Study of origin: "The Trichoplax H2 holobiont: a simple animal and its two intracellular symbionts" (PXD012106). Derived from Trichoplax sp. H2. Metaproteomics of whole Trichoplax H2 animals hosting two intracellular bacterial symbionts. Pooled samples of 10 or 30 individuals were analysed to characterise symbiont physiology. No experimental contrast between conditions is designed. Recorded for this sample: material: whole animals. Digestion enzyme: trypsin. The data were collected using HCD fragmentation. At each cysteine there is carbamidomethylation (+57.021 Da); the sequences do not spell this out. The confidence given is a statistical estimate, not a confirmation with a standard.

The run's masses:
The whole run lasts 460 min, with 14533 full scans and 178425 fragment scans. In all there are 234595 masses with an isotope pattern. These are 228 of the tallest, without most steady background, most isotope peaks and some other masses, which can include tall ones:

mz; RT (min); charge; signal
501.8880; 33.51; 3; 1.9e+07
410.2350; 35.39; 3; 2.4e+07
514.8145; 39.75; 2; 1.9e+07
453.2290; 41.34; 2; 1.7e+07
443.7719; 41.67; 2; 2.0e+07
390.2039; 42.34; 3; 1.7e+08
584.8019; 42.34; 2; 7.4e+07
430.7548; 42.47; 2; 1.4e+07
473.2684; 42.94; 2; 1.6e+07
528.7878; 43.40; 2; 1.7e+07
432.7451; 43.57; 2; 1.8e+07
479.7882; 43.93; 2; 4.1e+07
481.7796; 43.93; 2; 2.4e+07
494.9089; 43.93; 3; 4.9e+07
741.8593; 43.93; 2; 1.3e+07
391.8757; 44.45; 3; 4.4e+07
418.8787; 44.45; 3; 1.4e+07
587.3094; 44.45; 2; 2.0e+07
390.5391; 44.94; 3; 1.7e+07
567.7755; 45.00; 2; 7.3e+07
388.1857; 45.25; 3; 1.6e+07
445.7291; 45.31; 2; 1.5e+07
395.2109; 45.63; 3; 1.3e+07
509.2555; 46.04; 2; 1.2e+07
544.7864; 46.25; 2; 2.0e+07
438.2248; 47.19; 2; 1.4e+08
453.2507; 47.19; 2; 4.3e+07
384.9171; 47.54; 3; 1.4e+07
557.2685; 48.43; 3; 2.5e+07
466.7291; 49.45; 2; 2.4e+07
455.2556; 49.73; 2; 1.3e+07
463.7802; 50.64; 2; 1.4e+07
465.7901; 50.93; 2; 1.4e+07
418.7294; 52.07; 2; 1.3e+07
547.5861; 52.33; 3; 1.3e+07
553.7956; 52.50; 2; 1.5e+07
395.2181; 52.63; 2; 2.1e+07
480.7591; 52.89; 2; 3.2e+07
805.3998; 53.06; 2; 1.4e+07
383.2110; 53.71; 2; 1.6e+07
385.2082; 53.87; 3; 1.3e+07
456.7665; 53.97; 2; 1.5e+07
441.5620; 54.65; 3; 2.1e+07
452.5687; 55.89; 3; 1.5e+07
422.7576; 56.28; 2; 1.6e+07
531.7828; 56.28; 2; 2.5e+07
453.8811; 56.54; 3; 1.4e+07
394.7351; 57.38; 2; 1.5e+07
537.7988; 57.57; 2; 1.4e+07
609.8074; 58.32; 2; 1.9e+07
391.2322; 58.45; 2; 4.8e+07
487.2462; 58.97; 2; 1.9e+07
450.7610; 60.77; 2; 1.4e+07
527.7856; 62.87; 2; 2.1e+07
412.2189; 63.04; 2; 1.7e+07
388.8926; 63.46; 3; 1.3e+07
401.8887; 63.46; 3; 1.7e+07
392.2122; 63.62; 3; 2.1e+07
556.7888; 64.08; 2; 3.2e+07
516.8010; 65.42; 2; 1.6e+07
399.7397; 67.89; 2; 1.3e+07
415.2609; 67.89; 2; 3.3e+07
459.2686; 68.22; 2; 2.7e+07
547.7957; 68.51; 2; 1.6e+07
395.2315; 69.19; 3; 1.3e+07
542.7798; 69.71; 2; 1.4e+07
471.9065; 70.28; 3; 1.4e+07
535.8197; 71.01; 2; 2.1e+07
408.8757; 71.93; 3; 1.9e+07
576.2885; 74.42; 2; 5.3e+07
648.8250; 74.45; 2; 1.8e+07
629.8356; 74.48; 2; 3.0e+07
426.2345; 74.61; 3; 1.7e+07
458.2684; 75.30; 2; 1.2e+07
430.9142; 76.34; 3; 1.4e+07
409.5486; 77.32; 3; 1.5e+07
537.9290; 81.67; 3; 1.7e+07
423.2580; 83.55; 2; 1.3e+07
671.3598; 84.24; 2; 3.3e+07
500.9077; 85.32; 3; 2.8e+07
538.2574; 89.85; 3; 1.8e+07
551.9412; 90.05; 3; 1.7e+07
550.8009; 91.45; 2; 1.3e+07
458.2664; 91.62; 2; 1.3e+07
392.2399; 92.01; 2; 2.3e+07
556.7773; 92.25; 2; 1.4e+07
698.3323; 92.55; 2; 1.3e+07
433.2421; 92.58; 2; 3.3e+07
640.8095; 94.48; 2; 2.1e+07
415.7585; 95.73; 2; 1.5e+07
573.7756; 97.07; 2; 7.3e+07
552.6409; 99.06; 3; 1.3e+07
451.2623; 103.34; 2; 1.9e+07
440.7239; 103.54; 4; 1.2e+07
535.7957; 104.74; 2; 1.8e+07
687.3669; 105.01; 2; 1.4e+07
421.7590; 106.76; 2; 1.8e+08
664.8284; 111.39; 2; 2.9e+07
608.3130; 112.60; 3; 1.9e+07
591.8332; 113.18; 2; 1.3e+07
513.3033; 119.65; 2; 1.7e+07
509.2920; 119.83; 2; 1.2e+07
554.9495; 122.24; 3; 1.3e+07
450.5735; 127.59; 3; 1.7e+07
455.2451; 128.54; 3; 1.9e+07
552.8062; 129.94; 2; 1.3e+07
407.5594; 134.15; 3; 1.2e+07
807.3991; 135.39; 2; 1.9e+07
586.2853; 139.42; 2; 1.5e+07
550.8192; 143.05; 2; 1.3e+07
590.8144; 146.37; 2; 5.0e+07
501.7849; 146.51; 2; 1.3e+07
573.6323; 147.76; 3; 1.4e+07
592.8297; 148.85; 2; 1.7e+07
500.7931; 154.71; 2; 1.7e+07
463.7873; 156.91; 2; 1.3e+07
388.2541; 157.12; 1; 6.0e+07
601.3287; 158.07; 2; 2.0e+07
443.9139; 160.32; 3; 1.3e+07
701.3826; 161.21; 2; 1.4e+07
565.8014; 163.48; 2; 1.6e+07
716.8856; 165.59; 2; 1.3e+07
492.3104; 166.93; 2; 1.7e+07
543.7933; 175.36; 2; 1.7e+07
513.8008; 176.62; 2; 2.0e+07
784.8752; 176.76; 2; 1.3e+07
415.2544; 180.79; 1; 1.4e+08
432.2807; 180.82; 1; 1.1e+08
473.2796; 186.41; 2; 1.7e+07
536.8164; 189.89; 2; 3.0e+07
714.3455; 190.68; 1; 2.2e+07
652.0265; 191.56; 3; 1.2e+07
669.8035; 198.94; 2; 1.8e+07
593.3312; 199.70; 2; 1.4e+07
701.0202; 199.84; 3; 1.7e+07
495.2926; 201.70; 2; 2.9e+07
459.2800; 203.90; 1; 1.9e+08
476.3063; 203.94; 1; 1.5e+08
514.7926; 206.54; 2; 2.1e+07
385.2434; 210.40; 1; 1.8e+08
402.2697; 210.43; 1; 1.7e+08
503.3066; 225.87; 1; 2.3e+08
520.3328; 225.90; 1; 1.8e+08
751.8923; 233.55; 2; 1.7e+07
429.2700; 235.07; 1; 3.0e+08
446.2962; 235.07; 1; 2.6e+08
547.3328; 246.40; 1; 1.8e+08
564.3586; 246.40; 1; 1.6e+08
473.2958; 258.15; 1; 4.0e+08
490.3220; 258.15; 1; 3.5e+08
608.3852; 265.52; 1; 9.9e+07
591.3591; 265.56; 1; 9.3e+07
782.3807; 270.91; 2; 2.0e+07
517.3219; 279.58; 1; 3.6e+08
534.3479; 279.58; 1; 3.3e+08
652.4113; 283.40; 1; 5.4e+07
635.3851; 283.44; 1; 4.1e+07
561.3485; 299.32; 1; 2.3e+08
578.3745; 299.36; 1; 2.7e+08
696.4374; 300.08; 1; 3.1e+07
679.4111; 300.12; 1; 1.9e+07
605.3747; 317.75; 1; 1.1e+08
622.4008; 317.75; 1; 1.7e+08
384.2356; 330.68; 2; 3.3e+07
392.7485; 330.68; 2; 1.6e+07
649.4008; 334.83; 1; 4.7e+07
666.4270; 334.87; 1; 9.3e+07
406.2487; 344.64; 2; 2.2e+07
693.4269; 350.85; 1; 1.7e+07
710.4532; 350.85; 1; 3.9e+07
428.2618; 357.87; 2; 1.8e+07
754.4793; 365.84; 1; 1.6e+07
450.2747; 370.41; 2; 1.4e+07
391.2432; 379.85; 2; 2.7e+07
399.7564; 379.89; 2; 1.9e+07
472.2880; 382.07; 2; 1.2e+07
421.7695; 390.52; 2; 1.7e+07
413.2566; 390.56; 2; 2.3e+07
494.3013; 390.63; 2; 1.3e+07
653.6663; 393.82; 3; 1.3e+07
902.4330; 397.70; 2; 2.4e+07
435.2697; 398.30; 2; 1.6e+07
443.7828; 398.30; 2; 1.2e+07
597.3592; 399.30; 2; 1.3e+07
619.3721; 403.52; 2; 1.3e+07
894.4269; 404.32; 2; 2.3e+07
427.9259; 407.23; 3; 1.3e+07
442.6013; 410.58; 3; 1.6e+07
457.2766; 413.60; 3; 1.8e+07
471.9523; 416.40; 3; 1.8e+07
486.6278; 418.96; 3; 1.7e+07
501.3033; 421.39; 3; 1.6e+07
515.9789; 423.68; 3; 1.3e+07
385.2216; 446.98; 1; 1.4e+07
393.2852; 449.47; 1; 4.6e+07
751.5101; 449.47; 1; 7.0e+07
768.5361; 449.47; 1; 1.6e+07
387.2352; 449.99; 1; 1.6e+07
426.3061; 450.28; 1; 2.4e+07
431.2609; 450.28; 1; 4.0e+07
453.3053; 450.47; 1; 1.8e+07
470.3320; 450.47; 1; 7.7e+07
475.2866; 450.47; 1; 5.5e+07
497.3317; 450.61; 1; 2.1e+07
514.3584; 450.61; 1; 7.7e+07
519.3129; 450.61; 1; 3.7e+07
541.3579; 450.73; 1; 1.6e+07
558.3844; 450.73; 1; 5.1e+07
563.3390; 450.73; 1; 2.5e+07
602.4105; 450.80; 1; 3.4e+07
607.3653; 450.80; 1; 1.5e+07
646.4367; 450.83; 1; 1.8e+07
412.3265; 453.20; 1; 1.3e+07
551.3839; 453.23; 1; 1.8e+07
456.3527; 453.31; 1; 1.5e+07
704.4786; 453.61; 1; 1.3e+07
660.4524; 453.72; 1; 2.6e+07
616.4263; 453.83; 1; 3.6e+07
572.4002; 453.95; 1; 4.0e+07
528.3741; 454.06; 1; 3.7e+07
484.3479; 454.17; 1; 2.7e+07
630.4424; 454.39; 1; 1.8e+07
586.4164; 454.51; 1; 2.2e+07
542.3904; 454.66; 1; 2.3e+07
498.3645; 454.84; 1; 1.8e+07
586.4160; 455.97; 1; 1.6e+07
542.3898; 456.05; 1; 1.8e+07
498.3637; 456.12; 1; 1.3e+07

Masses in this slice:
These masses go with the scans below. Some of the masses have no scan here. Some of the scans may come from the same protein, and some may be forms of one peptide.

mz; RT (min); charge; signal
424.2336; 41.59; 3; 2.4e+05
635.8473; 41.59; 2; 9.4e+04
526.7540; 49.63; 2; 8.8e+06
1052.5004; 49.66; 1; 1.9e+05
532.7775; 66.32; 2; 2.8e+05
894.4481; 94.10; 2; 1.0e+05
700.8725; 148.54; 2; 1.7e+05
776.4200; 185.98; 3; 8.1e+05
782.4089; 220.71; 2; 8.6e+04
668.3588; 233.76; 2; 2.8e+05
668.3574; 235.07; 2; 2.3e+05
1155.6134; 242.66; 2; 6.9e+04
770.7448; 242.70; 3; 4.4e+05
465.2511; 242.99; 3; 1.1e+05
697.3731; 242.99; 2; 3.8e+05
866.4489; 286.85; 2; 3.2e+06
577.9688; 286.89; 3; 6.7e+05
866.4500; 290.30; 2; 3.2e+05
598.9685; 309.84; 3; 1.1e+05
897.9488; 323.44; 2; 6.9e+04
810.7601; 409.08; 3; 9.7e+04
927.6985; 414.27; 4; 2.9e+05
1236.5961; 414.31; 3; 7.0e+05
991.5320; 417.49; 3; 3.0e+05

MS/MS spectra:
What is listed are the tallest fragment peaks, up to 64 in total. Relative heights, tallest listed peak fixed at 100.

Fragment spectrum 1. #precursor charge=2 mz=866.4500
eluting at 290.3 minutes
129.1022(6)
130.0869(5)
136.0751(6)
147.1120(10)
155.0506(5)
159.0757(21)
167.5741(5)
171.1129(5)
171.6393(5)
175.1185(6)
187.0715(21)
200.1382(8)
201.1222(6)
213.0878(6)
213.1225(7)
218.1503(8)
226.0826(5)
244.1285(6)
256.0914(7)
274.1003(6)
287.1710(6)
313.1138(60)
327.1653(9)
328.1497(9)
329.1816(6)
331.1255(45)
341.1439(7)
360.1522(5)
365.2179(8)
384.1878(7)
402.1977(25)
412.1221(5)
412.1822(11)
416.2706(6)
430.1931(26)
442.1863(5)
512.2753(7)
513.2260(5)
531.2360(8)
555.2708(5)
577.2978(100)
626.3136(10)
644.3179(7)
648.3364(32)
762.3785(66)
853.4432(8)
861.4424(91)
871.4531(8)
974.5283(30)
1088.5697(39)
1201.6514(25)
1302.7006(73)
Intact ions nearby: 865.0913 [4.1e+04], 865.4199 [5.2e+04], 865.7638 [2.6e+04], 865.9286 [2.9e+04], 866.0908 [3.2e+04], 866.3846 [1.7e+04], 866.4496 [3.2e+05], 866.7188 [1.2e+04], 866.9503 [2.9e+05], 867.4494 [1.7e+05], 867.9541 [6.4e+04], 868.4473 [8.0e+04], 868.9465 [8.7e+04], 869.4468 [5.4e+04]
Potential peptides:
1. DASGVTLNLVNAPDFAK [very strong, 99%]
What each peak is: 129.1022 = y1-H2O | 130.0869 = y1-NH3 | 147.1120 = y1 | 159.0757 = a2 | 187.0715 = b2 | 200.1382 = y2-H2O | 201.1222 = y2-NH3 | 213.0878 = int. PD | 218.1503 = y2 | 244.1285 = int. SGV | 256.0914 = b3-H2O | 274.1003 = b3 | 313.1138 = b4-H2O | 329.1816 = int. TLN | 331.1255 = b4 | 360.1522 = int. PDF | 365.2179 = y3 | 402.1977 = a5 | 412.1822 = b5-H2O | 430.1931 = b5 | 513.2260 = b6-H2O | 531.2360 = b6 | 577.2978 = y5 | 626.3136 = b7-H2O | 644.3179 = b7 | 648.3364 = y6 | 762.3785 = y7 | 853.4432 = b9-H2O | 861.4424 = y8 | 871.4531 = b9 | 974.5283 = y9 | 1088.5697 = y10 | 1201.6514 = y11 | 1302.7006 = y12

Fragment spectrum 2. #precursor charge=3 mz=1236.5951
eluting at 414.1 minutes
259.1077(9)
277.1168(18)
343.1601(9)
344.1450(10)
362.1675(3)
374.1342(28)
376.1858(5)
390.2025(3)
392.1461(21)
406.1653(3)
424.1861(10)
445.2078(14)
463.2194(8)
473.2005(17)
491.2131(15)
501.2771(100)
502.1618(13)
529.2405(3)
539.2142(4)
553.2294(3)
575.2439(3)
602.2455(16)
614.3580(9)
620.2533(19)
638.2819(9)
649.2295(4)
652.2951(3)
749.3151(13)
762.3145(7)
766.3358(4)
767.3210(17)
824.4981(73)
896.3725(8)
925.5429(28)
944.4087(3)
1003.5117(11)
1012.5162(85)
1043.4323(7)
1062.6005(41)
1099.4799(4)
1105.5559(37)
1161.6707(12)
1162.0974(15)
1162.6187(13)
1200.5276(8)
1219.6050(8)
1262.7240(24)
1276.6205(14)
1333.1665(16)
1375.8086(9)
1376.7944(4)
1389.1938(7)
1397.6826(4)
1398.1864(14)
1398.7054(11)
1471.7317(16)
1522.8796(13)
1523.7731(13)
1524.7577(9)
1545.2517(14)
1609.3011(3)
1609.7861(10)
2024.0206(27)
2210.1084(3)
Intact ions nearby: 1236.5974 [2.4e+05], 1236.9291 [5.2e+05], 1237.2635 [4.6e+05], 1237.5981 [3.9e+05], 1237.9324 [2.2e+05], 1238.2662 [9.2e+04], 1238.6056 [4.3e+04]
Potential peptides:
1. EFDVEFFELNDLWPECDFITVHTPLIPQTR [very strong, 99%]
What each peak is: 259.1077 = b2-H2O | 277.1168 = b2 | 343.1601 = int. LND | 344.1450 = int. DVE | 362.1675 = int. FDV | 374.1342 = b3-H2O | 376.1858 = int. VEF | 390.2025 = int. FEL | 392.1461 = b3 | 424.1861 = int. EFF | 463.2194 = a4 | 473.2005 = b4-H2O | 491.2131 = b4 | 501.2771 = y4 | 502.1618 = int. PECD | 529.2405 = int. NDLW | 553.2294 = int. EFFE | 602.2455 = b5-H2O | 614.3580 = y5 | 620.2533 = b5 | 649.2295 = int. PECDF | 749.3151 = b6-H2O | 762.3145 = int. PECDFI | 767.3210 = b6 | 824.4981 = y7 | 896.3725 = b7-H2O | 925.5429 = y8 | 1003.5117 = y17-H2O^2+ | 1012.5162 = y17^2+ | 1043.4323 = b8 | 1062.6005 = y9 | 1105.5559 = y18^2+ | 1161.6707 = y10 | 1162.0974 = y19^2+ | 1219.6050 = y20^2+ | 1262.7240 = y11 | 1276.6205 = y21^2+ | 1333.1665 = y22^2+ | 1375.8086 = y12 | 1389.1938 = y23-NH3^2+ | 1397.6826 = y23^2+ | 1398.1864 = y23^2+ isotope | 1522.8796 = y13 | 1609.3011 = y26^2+ | 2024.0206 = y17 | 2210.1084 = y18

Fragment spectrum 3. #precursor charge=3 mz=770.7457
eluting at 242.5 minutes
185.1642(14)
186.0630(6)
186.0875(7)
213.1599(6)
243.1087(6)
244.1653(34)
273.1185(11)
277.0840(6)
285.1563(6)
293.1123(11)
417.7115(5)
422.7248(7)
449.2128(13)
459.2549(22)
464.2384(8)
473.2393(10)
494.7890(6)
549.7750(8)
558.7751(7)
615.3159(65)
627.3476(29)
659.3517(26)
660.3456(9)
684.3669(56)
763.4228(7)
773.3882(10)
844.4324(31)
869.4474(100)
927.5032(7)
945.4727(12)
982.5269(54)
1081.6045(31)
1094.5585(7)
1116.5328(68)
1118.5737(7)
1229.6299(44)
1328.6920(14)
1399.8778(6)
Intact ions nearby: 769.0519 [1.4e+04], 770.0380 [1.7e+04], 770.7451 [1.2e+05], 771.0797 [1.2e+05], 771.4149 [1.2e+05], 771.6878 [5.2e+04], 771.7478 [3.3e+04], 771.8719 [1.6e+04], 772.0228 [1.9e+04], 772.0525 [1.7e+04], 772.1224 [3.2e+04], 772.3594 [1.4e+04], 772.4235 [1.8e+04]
Potential peptides:
1. [-17.0265]-QLHSPINATGNIVIGQGPAGSAPK [very strong, 99%]
What each peak is: 185.1642 = int. IV-CO | 186.0875 = int. NA | 213.1599 = int. IV | 243.1087 = int. GQG | 244.1653 = y2 | 273.1185 = int. TGN | 285.1563 = int. GNI | 422.7248 = b8^2+ | 449.2128 = b4 | 459.2549 = y5 | 464.2384 = b9-H2O^2+ | 473.2393 = b9^2+ | 549.7750 = b11-H2O^2+ | 558.7751 = b11^2+ | 615.3159 = b12^2+ | 627.3476 = y7 | 659.3517 = b6 | 684.3669 = y8 | 773.3882 = b7 | 844.4324 = b8 | 869.4474 = y10 | 945.4727 = b9 | 982.5269 = y11 | 1081.6045 = y12 | 1116.5328 = b11 | 1229.6299 = b12 | 1328.6920 = b13

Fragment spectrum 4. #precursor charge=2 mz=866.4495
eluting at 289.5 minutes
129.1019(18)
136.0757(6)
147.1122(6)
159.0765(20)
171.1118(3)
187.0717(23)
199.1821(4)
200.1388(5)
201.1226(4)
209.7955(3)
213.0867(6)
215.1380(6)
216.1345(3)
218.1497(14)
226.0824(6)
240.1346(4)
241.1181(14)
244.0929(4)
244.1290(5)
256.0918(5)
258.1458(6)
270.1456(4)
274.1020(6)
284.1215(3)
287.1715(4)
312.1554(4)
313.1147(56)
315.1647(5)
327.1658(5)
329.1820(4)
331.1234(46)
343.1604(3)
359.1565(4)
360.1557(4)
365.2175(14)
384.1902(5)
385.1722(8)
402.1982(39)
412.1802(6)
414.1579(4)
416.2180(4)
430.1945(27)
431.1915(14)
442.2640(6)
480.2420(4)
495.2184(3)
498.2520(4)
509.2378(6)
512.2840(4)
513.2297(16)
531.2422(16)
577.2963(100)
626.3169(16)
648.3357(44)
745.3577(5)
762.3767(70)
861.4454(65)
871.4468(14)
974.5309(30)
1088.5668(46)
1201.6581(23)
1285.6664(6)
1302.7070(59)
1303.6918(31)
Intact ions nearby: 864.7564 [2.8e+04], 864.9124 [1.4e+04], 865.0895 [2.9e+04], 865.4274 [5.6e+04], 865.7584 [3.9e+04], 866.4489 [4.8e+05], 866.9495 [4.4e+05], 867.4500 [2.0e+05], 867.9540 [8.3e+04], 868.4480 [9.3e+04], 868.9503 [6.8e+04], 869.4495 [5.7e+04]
The same precursor as scan 1. The peaks in common include scan 1's y5, y6, y7, y8, y9, y10, y11 and y12.
Potential peptides:
1. DASGVTLNLVNAPDFAK [very strong, 99%]
What each peak is: 129.1019 = y1-H2O | 147.1122 = y1 | 159.0765 = a2 | 187.0717 = b2 | 200.1388 = y2-H2O | 201.1226 = y2-NH3 | 213.0867 = int. PD | 215.1380 = int. TL | 218.1497 = y2 | 240.1346 = int. GVT-H2O | 244.1290 = int. SGV | 256.0918 = b3-H2O | 258.1458 = int. GVT | 274.1020 = b3 | 284.1215 = int. APD | 313.1147 = b4-H2O | 315.1647 = int. ASGV | 329.1820 = int. TLN | 331.1234 = b4 | 360.1557 = int. PDF | 365.2175 = y3 | 402.1982 = a5 | 412.1802 = b5-H2O | 430.1945 = b5 | 431.1915 = int. APDF | 442.2640 = int. TLNL | 480.2420 = y4 | 513.2297 = b6-H2O | 531.2422 = b6 | 577.2963 = y5 | 626.3169 = b7-H2O | 648.3357 = y6 | 745.3577 = y7-NH3 | 762.3767 = y7 | 861.4454 = y8 | 871.4468 = b9 | 974.5309 = y9 | 1088.5668 = y10 | 1201.6581 = y11 | 1285.6664 = y12-NH3 | 1302.7070 = y12

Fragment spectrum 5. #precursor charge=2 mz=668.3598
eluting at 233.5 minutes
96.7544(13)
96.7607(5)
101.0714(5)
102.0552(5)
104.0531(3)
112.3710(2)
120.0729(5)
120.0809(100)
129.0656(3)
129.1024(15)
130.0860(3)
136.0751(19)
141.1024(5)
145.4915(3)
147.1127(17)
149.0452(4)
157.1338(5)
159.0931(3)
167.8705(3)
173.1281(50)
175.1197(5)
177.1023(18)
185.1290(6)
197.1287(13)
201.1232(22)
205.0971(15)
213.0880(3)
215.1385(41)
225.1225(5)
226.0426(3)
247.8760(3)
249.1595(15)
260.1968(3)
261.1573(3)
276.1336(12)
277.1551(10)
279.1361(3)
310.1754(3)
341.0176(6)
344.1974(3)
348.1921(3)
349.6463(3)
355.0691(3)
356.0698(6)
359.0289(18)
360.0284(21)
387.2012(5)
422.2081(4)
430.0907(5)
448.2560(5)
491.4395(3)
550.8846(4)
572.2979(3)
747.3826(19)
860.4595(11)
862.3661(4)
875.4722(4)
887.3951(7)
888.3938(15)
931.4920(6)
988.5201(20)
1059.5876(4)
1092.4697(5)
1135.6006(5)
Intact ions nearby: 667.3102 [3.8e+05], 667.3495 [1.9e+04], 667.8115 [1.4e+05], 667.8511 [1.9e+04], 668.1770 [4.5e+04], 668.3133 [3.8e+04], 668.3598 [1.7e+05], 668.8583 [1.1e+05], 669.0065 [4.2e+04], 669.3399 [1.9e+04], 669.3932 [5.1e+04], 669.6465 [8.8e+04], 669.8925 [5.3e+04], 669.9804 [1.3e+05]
Potential peptides:
1. SLFGAINANAMVK [very strong, 99%]
What each peak is: 101.0714 = int. GA-CO | 104.0531 = imm(M) | 120.0809 = imm(F) | 129.0656 = int. GA | 129.1024 = y1-H2O | 130.0860 = y1-NH3 | 147.1127 = y1 | 157.1338 = int. AI-CO | 173.1281 = a2 | 177.1023 = int. FG-CO | 185.1290 = int. AI | 201.1232 = b2 | 205.0971 = int. FG | 261.1573 = int. LF | 276.1336 = int. FGA | 348.1921 = b3 | 387.2012 = b4-H2O | 448.2560 = y4 | 747.3826 = y7 | 860.4595 = y8 | 931.4920 = y9 | 988.5201 = y10 | 1135.6006 = y11

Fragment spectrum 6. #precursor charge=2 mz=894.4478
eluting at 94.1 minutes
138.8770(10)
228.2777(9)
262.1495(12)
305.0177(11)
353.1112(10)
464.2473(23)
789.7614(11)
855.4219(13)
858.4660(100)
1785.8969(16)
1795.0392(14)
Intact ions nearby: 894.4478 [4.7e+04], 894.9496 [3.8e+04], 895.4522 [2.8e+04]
Potential peptides:
1. GVVNSASNSNPPTVTTSR [weak, 60%]
What each peak is: 262.1495 = y2 | 464.2473 = y4 | 858.4660 = y8

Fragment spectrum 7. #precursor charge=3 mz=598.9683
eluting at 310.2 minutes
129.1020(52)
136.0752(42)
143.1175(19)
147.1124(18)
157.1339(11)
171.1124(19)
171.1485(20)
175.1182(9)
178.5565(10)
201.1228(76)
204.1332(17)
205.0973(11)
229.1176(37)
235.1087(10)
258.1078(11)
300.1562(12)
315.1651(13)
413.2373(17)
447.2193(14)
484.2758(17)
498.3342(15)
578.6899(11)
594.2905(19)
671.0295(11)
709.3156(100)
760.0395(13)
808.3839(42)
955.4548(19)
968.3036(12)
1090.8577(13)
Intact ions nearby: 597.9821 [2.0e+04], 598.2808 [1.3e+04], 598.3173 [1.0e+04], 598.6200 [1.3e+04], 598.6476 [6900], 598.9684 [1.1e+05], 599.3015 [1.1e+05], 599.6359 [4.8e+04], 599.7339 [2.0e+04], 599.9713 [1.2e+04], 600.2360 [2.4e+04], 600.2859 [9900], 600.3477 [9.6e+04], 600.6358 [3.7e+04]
Potential peptides:
1. VAVEIAEQFVDFNEGK [very strong, 99%]
What each peak is: 129.1020 = y1-H2O | 143.1175 = a2 | 147.1124 = y1 | 171.1124 = b2 | 201.1228 = int. VE-CO | 204.1332 = y2 | 229.1176 = int. VE | 258.1078 = int. EQ | 300.1562 = int. AVE | 315.1651 = y3-H2O | 413.2373 = int. AVEI | 447.2193 = y4 | 594.2905 = y5 | 709.3156 = y6 | 808.3839 = y7 | 955.4548 = y8

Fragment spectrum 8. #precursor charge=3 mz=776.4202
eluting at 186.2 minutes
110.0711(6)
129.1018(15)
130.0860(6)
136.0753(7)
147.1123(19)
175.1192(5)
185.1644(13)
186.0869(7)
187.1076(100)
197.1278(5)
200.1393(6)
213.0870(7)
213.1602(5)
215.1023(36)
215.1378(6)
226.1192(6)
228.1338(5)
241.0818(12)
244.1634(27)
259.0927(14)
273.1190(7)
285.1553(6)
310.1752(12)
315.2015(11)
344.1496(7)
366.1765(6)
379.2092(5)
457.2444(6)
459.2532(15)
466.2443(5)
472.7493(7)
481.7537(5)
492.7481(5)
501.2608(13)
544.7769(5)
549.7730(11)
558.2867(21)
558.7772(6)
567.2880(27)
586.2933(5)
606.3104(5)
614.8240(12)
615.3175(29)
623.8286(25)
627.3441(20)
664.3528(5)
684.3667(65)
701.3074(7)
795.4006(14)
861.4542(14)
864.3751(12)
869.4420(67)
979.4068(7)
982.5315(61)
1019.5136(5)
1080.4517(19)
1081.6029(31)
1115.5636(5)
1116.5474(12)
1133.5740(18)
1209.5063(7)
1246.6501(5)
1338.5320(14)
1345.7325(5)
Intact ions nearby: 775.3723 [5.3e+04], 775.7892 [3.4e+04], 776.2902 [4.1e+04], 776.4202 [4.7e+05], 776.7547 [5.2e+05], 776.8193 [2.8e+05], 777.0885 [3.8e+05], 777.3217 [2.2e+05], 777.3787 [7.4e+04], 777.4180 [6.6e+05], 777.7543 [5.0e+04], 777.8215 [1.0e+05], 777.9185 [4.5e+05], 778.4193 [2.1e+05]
Against scan 3, this peptide measures about 17.02 Da heavier. Recurring here: scan 3's y2, y5, y7, y8, y10, y11 and y12. Moved by the same mass, divided by the ion's charge: that scan's b4 to 466.2443, b8 to 861.4542, b9^2+ to 481.7537, b11 to 1133.5740, b11^2+ to 567.2880.
Potential peptides:
1. QLHSPINATGNIVIGQGPAGSAPK [very strong, 99%]
What each peak is: 110.0711 = imm(H) | 129.1018 = y1-H2O | 130.0860 = y1-NH3 | 147.1123 = y1 | 185.1644 = int. IV-CO | 186.0869 = int. NA | 200.1393 = int. IN-CO | 213.1602 = int. IV | 226.1192 = int. GPA | 228.1338 = int. IN | 244.1634 = y2 | 273.1190 = int. TGN | 285.1553 = int. GNI | 315.2015 = y3 | 379.2092 = b3 | 459.2532 = y5 | 466.2443 = b4 | 472.7493 = b9-H2O^2+ | 481.7537 = b9^2+ | 501.2608 = b10-H2O^2+ | 558.2867 = b11-H2O^2+ | 558.7772 = b11-NH3^2+ | 567.2880 = b11^2+ | 614.8240 = b12-H2O^2+ | 615.3175 = b12-NH3^2+ | 623.8286 = b12^2+ | 627.3441 = y7 | 664.3528 = b13-H2O^2+ | 684.3667 = y8 | 795.4006 = y9-NH3 | 861.4542 = b8 | 869.4420 = y10 | 982.5315 = y11 | 1019.5136 = b10 | 1081.6029 = y12 | 1115.5636 = b11-H2O | 1116.5474 = b11-NH3 | 1133.5740 = b11 | 1246.6501 = b12 | 1345.7325 = b13
Probable second peptide in the scan: DVEETDYDEFYK (2+, m/z 776.82): 215.1023 = b2 | 310.1752 = y2 | 457.2444 = y3 | 701.3074 = y5 | 864.3751 = y6 | 979.4068 = y7 | 1080.4517 = y8 | 1338.5320 = y10

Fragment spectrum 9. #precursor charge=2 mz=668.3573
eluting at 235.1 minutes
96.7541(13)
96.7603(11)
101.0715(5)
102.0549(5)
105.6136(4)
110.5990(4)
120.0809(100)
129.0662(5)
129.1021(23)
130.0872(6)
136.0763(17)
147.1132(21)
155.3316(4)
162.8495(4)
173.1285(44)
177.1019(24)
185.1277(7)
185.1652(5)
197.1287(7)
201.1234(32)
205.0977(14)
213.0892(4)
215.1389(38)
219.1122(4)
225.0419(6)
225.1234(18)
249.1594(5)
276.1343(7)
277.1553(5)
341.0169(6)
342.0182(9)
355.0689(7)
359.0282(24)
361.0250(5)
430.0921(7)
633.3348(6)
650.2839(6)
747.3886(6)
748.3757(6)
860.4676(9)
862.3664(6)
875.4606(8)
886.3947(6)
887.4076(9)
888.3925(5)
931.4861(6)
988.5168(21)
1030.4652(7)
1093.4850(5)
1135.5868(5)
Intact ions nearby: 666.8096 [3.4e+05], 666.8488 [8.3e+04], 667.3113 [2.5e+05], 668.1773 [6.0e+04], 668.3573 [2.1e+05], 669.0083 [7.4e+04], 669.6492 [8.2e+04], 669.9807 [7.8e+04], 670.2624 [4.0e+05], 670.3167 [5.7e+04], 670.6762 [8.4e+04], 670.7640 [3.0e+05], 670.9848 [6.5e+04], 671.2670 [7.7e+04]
Same precursor as scan 5, but 2 min later. Recurring here: scan 5's b2, y1, y7, y8, y9, y10 and y11.
Potential peptides:
1. SLFGAINANAMVK [very strong, 99%]
What each peak is: 101.0715 = int. GA-CO | 120.0809 = imm(F) | 129.0662 = int. GA | 129.1021 = y1-H2O | 130.0872 = y1-NH3 | 147.1132 = y1 | 173.1285 = a2 | 177.1019 = int. FG-CO | 185.1277 = int. AI | 201.1234 = b2 | 205.0977 = int. FG | 276.1343 = int. FGA | 633.3348 = y6 | 747.3886 = y7 | 860.4676 = y8 | 931.4861 = y9 | 988.5168 = y10 | 1135.5868 = y11

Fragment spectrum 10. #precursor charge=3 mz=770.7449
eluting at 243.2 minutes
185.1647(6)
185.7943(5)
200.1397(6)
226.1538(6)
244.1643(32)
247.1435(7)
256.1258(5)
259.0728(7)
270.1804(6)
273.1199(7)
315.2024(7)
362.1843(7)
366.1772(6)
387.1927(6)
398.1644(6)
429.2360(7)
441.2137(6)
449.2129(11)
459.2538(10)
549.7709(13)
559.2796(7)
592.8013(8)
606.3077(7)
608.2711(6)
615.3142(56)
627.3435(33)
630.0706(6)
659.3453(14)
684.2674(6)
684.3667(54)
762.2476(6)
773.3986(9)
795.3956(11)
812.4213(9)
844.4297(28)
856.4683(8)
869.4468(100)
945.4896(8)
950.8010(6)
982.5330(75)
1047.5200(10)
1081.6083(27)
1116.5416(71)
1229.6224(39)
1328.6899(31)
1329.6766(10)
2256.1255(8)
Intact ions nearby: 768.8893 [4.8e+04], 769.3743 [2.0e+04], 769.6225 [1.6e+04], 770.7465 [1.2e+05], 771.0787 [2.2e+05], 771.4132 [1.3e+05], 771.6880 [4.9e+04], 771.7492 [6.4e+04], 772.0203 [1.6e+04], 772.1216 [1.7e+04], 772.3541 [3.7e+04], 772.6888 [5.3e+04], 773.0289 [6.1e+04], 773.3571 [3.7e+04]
Same precursor as scan 3. Shared peaks include scan 3's b13, y2, y5, y7, y8, y10, y11 and y12.
Potential peptides:
1. [-17.0265]-QLHSPINATGNIVIGQGPAGSAPK [very strong, 99%]
What each peak is: 226.1538 = y2-H2O | 244.1643 = y2 | 270.1804 = int. VIG | 273.1199 = int. TGN | 315.2024 = y3 | 362.1843 = b3 | 449.2129 = b4 | 459.2538 = y5 | 549.7709 = b11-H2O^2+ | 606.3077 = b12-H2O^2+ | 615.3142 = b12^2+ | 627.3435 = y7 | 659.3453 = b6 | 684.3667 = y8 | 773.3986 = b7 | 795.3956 = y9-NH3 | 812.4213 = y9 | 844.4297 = b8 | 869.4468 = y10 | 945.4896 = b9 | 982.5330 = y11 | 1081.6083 = y12 | 1116.5416 = b11 | 1229.6224 = b12 | 1328.6899 = b13

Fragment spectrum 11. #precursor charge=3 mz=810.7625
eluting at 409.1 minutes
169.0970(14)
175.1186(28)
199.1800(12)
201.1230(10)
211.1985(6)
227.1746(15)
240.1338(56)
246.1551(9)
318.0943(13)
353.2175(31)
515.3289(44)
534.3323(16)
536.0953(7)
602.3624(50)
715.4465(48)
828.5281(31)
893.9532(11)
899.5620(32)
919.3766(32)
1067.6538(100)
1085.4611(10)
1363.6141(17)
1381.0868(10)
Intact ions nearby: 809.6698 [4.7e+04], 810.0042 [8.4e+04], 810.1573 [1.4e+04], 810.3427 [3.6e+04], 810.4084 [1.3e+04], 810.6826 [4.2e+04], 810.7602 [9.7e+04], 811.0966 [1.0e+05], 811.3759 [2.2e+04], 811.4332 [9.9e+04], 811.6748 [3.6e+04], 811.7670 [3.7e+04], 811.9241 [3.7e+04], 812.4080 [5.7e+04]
Potential peptides:
1. AQGPDYSEAPSFLPAAILSGVLAR [strong, 90%]
What each peak is: 169.0970 = int. AP | 175.1186 = y1 | 199.1800 = int. IL-CO | 201.1230 = int. LS | 227.1746 = int. IL | 240.1338 = int. PAA | 246.1551 = y2 | 353.2175 = int. LPAA | 515.3289 = y5 | 534.3323 = y11^2+ | 602.3624 = y6 | 715.4465 = y7 | 828.5281 = y8 | 899.5620 = y9 | 919.3766 = b9 | 1067.6538 = y11 | 1085.4611 = b11-H2O | 1363.6141 = b13

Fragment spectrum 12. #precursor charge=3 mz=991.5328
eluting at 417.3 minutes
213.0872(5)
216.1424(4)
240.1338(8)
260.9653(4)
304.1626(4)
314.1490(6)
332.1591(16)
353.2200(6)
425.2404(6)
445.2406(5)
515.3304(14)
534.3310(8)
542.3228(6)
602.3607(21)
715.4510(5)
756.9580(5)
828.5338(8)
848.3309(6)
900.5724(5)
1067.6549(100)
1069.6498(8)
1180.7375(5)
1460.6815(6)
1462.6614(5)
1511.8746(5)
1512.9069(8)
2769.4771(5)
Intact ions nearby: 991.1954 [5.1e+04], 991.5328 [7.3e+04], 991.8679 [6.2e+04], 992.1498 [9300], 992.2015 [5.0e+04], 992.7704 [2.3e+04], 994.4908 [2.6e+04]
Potential peptides:
1. ELSIVAQGPDYSEAPSFLPAAILSGVLAR selected as M+1 [strong, 90%]
What each peak is: 213.0872 = int. PD | 240.1338 = int. PAA | 314.1490 = int. PSF-H2O | 332.1591 = int. PSF | 353.2200 = int. LPAA | 425.2404 = b4-H2O | 445.2406 = int. PSFL | 515.3304 = y5 | 534.3310 = y11^2+ | 542.3228 = b5 | 602.3607 = y6 | 715.4510 = y7 | 828.5338 = y8 | 1067.6549 = y11 | 1180.7375 = y12 | 1460.6815 = b14 | 1511.8746 = y15

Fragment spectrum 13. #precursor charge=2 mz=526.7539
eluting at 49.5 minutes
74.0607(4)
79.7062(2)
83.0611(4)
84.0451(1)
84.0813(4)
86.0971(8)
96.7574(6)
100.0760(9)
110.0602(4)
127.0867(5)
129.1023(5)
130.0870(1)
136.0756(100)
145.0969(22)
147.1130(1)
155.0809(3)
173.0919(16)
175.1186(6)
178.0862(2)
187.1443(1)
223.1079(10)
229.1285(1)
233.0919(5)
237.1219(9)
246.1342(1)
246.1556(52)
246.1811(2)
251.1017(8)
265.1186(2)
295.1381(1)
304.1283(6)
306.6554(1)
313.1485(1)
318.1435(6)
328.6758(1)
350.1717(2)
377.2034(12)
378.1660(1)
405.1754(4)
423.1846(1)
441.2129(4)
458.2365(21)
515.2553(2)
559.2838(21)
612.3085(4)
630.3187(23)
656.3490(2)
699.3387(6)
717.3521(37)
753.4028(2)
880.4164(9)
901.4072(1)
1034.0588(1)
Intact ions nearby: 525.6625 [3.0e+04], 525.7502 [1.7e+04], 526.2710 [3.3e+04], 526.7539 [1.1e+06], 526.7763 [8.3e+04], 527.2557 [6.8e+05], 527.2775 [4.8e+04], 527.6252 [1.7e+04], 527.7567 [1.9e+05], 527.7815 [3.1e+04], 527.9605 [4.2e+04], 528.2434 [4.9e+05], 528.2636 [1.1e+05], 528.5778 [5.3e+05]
Potential peptides:
1. ATYSATPDAR [very strong, 99%]
What each peak is: 74.0607 = imm(T) | 136.0756 = imm(Y) | 145.0969 = a2 | 155.0809 = b2-H2O | 173.0919 = b2 | 175.1186 = y1 | 223.1079 = int. YS-CO | 229.1285 = y2-NH3 | 233.0919 = int. YS-H2O | 237.1219 = int. TY-CO | 246.1556 = y2 | 251.1017 = int. YS | 265.1186 = int. TY | 306.6554 = y6-H2O^2+ | 318.1435 = b3-H2O | 350.1717 = y7-H2O^2+ | 405.1754 = b4-H2O | 423.1846 = b4 | 441.2129 = y4-NH3 | 458.2365 = y4 | 559.2838 = y5 | 612.3085 = y6-H2O | 630.3187 = y6 | 699.3387 = y7-H2O | 717.3521 = y7 | 880.4164 = y8

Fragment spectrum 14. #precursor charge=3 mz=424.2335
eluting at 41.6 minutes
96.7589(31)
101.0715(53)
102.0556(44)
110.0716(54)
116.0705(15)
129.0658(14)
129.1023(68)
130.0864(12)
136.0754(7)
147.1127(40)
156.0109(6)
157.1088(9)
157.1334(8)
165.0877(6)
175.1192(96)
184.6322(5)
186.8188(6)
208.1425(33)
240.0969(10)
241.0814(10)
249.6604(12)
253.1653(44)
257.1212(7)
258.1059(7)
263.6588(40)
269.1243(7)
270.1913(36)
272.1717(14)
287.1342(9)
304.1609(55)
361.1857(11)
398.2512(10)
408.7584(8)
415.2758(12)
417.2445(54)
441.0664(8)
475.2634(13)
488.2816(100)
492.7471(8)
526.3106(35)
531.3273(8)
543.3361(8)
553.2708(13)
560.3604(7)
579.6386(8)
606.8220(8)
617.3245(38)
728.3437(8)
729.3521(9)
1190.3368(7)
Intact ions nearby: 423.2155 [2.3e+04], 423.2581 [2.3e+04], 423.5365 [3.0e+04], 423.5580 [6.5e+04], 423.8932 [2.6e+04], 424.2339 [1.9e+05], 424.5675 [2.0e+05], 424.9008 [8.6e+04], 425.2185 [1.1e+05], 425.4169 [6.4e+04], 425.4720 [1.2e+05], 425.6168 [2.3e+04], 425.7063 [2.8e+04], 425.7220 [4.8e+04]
Potential peptides:
1. LRQQQEAIER [very strong, 99%]
What each peak is: 101.0715 = imm(Q) | 102.0556 = imm(E) | 157.1088 = y1-H2O | 175.1192 = y1 | 240.0969 = int. QE-H2O | 253.1653 = b2-NH3 | 258.1059 = int. QE | 263.6588 = b4^2+ | 270.1913 = b2 | 287.1342 = y2-NH3 | 304.1609 = y2 | 398.2512 = b3 | 417.2445 = y3 | 475.2634 = b8-H2O^2+ | 488.2816 = y4 | 526.3106 = b4 | 617.3245 = y5

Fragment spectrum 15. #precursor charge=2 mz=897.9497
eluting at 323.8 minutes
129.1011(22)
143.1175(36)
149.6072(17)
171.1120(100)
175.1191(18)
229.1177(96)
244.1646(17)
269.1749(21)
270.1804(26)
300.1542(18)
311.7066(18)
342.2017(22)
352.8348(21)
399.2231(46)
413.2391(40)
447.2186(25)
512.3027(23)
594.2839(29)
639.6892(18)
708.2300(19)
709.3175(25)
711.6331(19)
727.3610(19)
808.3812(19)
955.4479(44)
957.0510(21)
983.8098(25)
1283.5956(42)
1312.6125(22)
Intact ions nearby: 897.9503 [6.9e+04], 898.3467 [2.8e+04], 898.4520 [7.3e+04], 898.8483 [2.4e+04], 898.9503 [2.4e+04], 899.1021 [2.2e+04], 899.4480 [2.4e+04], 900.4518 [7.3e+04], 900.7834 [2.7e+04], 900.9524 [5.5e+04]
Same neutral mass as scan 7, at another charge, but 14 min later. Recurring here: scan 7's b2, y4, y5, y6, y7 and y8.
Potential peptides:
1. VAVEIAEQFVDFNEGK [very strong, 99%]
What each peak is: 129.1011 = y1-H2O | 143.1175 = a2 | 171.1120 = b2 | 229.1177 = int. VE | 270.1804 = b3 | 300.1542 = int. AVE | 342.2017 = int. VEI | 399.2231 = b4 | 413.2391 = int. AVEI | 447.2186 = y4 | 512.3027 = b5 | 594.2839 = y5 | 709.3175 = y6 | 808.3812 = y7 | 955.4479 = y8 | 1283.5956 = y11

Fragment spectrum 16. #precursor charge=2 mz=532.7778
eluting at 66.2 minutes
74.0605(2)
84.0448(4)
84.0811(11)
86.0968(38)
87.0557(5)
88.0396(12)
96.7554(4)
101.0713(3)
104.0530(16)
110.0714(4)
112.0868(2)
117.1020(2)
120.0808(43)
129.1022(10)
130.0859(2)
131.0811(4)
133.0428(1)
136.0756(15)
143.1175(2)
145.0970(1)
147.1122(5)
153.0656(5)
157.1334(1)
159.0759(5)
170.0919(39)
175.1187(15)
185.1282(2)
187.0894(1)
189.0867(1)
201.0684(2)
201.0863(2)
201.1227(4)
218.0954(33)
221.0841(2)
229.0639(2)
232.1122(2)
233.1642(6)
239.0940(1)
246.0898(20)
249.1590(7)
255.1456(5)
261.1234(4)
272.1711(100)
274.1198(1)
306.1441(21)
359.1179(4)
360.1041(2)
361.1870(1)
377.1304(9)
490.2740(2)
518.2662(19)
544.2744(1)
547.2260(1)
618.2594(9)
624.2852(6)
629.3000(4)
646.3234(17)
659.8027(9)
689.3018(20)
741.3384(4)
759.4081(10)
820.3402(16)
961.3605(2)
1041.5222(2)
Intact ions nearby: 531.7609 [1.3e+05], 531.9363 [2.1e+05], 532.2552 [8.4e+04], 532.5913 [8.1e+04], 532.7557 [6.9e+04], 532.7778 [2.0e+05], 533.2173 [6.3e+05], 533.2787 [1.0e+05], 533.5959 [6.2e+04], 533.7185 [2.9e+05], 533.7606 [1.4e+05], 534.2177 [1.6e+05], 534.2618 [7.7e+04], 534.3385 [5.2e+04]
Potential peptides:
1. TGFIQGSQAR [very strong, 99%]
What each peak is: 74.0605 = a1 | 84.0448 = imm(Q-NH3) | 86.0968 = imm(L/I) | 101.0713 = imm(Q) | 112.0868 = imm(R-NH3) | 120.0808 = imm(F) | 131.0811 = a2 | 159.0759 = b2 | 175.1187 = y1 | 306.1441 = b3 | 518.2662 = y5 | 629.3000 = y6-NH3 | 646.3234 = y6 | 759.4081 = y7
Probable second peptide in the scan: NMMAACDPR (2+, m/z 533.22): 246.0898 = b2 | 272.1711 = y2 | 377.1304 = b3 | 547.2260 = y4 | 689.3018 = y6 | 820.3402 = y7

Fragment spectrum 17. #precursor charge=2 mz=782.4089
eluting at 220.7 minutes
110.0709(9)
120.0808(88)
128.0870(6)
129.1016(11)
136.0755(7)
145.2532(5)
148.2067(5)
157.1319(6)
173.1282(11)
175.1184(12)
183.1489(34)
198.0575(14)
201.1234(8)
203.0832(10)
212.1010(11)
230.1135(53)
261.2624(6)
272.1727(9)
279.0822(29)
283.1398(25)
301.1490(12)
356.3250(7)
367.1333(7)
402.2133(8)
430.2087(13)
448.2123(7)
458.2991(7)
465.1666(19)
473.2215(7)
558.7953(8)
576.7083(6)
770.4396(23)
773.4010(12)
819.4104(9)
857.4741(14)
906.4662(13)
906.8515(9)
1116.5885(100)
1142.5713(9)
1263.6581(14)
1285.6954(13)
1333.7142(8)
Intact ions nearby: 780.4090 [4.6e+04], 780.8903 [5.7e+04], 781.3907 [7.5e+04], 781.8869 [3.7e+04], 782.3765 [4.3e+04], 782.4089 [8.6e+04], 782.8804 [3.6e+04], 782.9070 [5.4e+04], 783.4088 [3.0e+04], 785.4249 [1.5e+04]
Potential peptides:
1. QTAFPISSVSLEER [strong, 90%]
What each peak is: 120.0808 = imm(F) | 173.1282 = int. IS-CO | 175.1184 = y1 | 201.1234 = int. IS | 212.1010 = b2-H2O | 230.1135 = b2 | 283.1398 = b3-H2O | 301.1490 = b3 | 430.2087 = b4-H2O | 448.2123 = b4 | 558.7953 = y10^2+ | 773.4010 = prec-H2O^2+ | 819.4104 = y7 | 906.4662 = y8 | 1116.5885 = y10 | 1263.6581 = y11

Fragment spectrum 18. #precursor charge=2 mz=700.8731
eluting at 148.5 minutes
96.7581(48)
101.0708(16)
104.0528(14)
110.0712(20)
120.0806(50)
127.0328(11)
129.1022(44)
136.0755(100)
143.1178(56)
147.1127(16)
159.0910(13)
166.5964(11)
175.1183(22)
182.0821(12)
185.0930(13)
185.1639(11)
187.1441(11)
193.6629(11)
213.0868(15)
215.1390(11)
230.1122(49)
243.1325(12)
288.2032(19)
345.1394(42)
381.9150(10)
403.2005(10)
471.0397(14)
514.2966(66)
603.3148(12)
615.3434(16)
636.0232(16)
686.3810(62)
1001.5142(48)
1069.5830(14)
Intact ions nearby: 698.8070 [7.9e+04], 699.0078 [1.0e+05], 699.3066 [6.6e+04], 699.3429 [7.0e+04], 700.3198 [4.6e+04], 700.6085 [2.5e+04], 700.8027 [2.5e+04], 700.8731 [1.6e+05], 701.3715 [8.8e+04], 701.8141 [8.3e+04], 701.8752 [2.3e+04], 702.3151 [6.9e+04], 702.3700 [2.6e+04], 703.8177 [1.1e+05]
Potential peptides:
1. AVTQDSIATPELR [very strong, 99%]
What each peak is: 101.0708 = imm(Q) | 143.1178 = a2 | 175.1183 = y1 | 288.2032 = y2 | 345.1394 = int. TQD | 514.2966 = y4 | 615.3434 = y5 | 686.3810 = y6 | 1001.5142 = y9

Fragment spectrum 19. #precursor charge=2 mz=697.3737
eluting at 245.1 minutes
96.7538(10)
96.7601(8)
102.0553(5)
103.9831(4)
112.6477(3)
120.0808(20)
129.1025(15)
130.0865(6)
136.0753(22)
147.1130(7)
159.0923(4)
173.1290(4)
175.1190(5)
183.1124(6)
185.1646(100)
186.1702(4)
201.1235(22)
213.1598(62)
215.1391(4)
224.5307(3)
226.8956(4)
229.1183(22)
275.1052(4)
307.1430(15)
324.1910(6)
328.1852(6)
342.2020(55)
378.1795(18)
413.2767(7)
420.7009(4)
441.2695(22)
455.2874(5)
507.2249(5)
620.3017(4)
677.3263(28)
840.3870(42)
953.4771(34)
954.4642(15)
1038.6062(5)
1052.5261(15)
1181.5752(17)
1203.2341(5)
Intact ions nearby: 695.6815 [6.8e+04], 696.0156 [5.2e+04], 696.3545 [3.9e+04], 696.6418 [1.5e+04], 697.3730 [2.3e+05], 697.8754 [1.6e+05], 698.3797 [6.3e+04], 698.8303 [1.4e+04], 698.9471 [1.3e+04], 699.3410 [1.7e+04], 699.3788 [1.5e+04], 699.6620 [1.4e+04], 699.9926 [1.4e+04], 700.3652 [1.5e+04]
Potential peptides:
1. LVEVLYGLEACK [very strong, 99%]
What each peak is: 102.0553 = imm(E) | 129.1025 = y1-H2O | 130.0865 = y1-NH3 | 136.0753 = imm(Y) | 147.1130 = y1 | 185.1646 = a2 | 186.1702 = a2 isotope | 201.1235 = int. VE-CO | 213.1598 = b2 | 229.1183 = int. VE | 307.1430 = y2 | 324.1910 = b3-H2O | 328.1852 = int. VEV | 342.2020 = b3 | 378.1795 = y3 | 413.2767 = a4 | 420.7009 = y7^2+ | 441.2695 = b4 | 507.2249 = y4 | 620.3017 = y5 | 677.3263 = y6 | 840.3870 = y7 | 953.4771 = y8 | 1052.5261 = y9 | 1181.5752 = y10

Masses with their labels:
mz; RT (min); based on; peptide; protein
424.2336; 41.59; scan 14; LRQQQEAIER; Uncharacterized protein (B3RXS1)
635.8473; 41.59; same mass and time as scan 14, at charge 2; LRQQQEAIER; Uncharacterized protein (B3RXS1)
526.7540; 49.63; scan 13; ATYSATPDAR; D-3-phosphoglycerate dehydrogenase (B3RTC6)
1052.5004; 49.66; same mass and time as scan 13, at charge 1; ATYSATPDAR; D-3-phosphoglycerate dehydrogenase (B3RTC6)
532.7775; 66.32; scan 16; TGFIQGSQAR; Uncharacterized protein (B3RXS1)
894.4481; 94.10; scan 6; GVVNSASNSNPPTVTTSR (uncertain); PDZ domain-containing protein (B3RUX2), if the peptide is right
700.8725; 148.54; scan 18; AVTQDSIATPELR; PDZ domain-containing protein (B3RUX2)
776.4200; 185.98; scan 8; QLHSPINATGNIVIGQGPAGSAPK; D-3-phosphoglycerate dehydrogenase (B3RTC6)
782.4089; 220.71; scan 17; QTAFPISSVSLEER; Uncharacterized protein (B3RXS1)
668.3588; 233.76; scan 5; SLFGAINANAMVK; D-3-phosphoglycerate dehydrogenase (B3RTC6)
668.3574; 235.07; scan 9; SLFGAINANAMVK; D-3-phosphoglycerate dehydrogenase (B3RTC6)
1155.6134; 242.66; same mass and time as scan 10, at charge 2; [-17.0265]-QLHSPINATGNIVIGQGPAGSAPK; D-3-phosphoglycerate dehydrogenase (B3RTC6)
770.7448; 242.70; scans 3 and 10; [-17.0265]-QLHSPINATGNIVIGQGPAGSAPK; D-3-phosphoglycerate dehydrogenase (B3RTC6)
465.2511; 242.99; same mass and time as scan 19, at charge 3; LVEVLYGLEACK; D-3-phosphoglycerate dehydrogenase (B3RTC6)
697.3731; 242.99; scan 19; LVEVLYGLEACK; D-3-phosphoglycerate dehydrogenase (B3RTC6)
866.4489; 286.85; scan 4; DASGVTLNLVNAPDFAK; D-3-phosphoglycerate dehydrogenase (B3RTC6)
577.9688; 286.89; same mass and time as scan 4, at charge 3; DASGVTLNLVNAPDFAK; D-3-phosphoglycerate dehydrogenase (B3RTC6)
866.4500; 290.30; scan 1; DASGVTLNLVNAPDFAK; D-3-phosphoglycerate dehydrogenase (B3RTC6)
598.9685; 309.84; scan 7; VAVEIAEQFVDFNEGK; D-3-phosphoglycerate dehydrogenase (B3RTC6)
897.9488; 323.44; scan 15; VAVEIAEQFVDFNEGK; D-3-phosphoglycerate dehydrogenase (B3RTC6)
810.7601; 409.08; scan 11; AQGPDYSEAPSFLPAAILSGVLAR; D-3-phosphoglycerate dehydrogenase (B3RTC6)
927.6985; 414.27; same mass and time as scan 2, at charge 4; EFDVEFFELNDLWPECDFITVHTPLIPQTR; D-3-phosphoglycerate dehydrogenase (B3RTC6)
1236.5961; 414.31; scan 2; EFDVEFFELNDLWPECDFITVHTPLIPQTR; D-3-phosphoglycerate dehydrogenase (B3RTC6)
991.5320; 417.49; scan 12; ELSIVAQGPDYSEAPSFLPAAILSGVLAR selected as M+1; D-3-phosphoglycerate dehydrogenase (B3RTC6)

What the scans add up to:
- Scans 1, 2, 3, 4, 5, 7, 8, 9, 10, 11, 12, 13, 15 and 19: 9 peptides of D-3-phosphoglycerate dehydrogenase (TRIADDRAFT_37449, B3RTC6, Trichoplax adhaerens). These scans cover residues 183-212, 293-321, 340-397, 405-414 and 447-470 of its 520 residues.
- Scans 14, 16 and 17: 3 peptides of Uncharacterized protein (TRIADDRAFT_25536, B3RXS1, Trichoplax adhaerens). These scans cover residues 21-30, 109-122 and 181-190 of its 212 residues.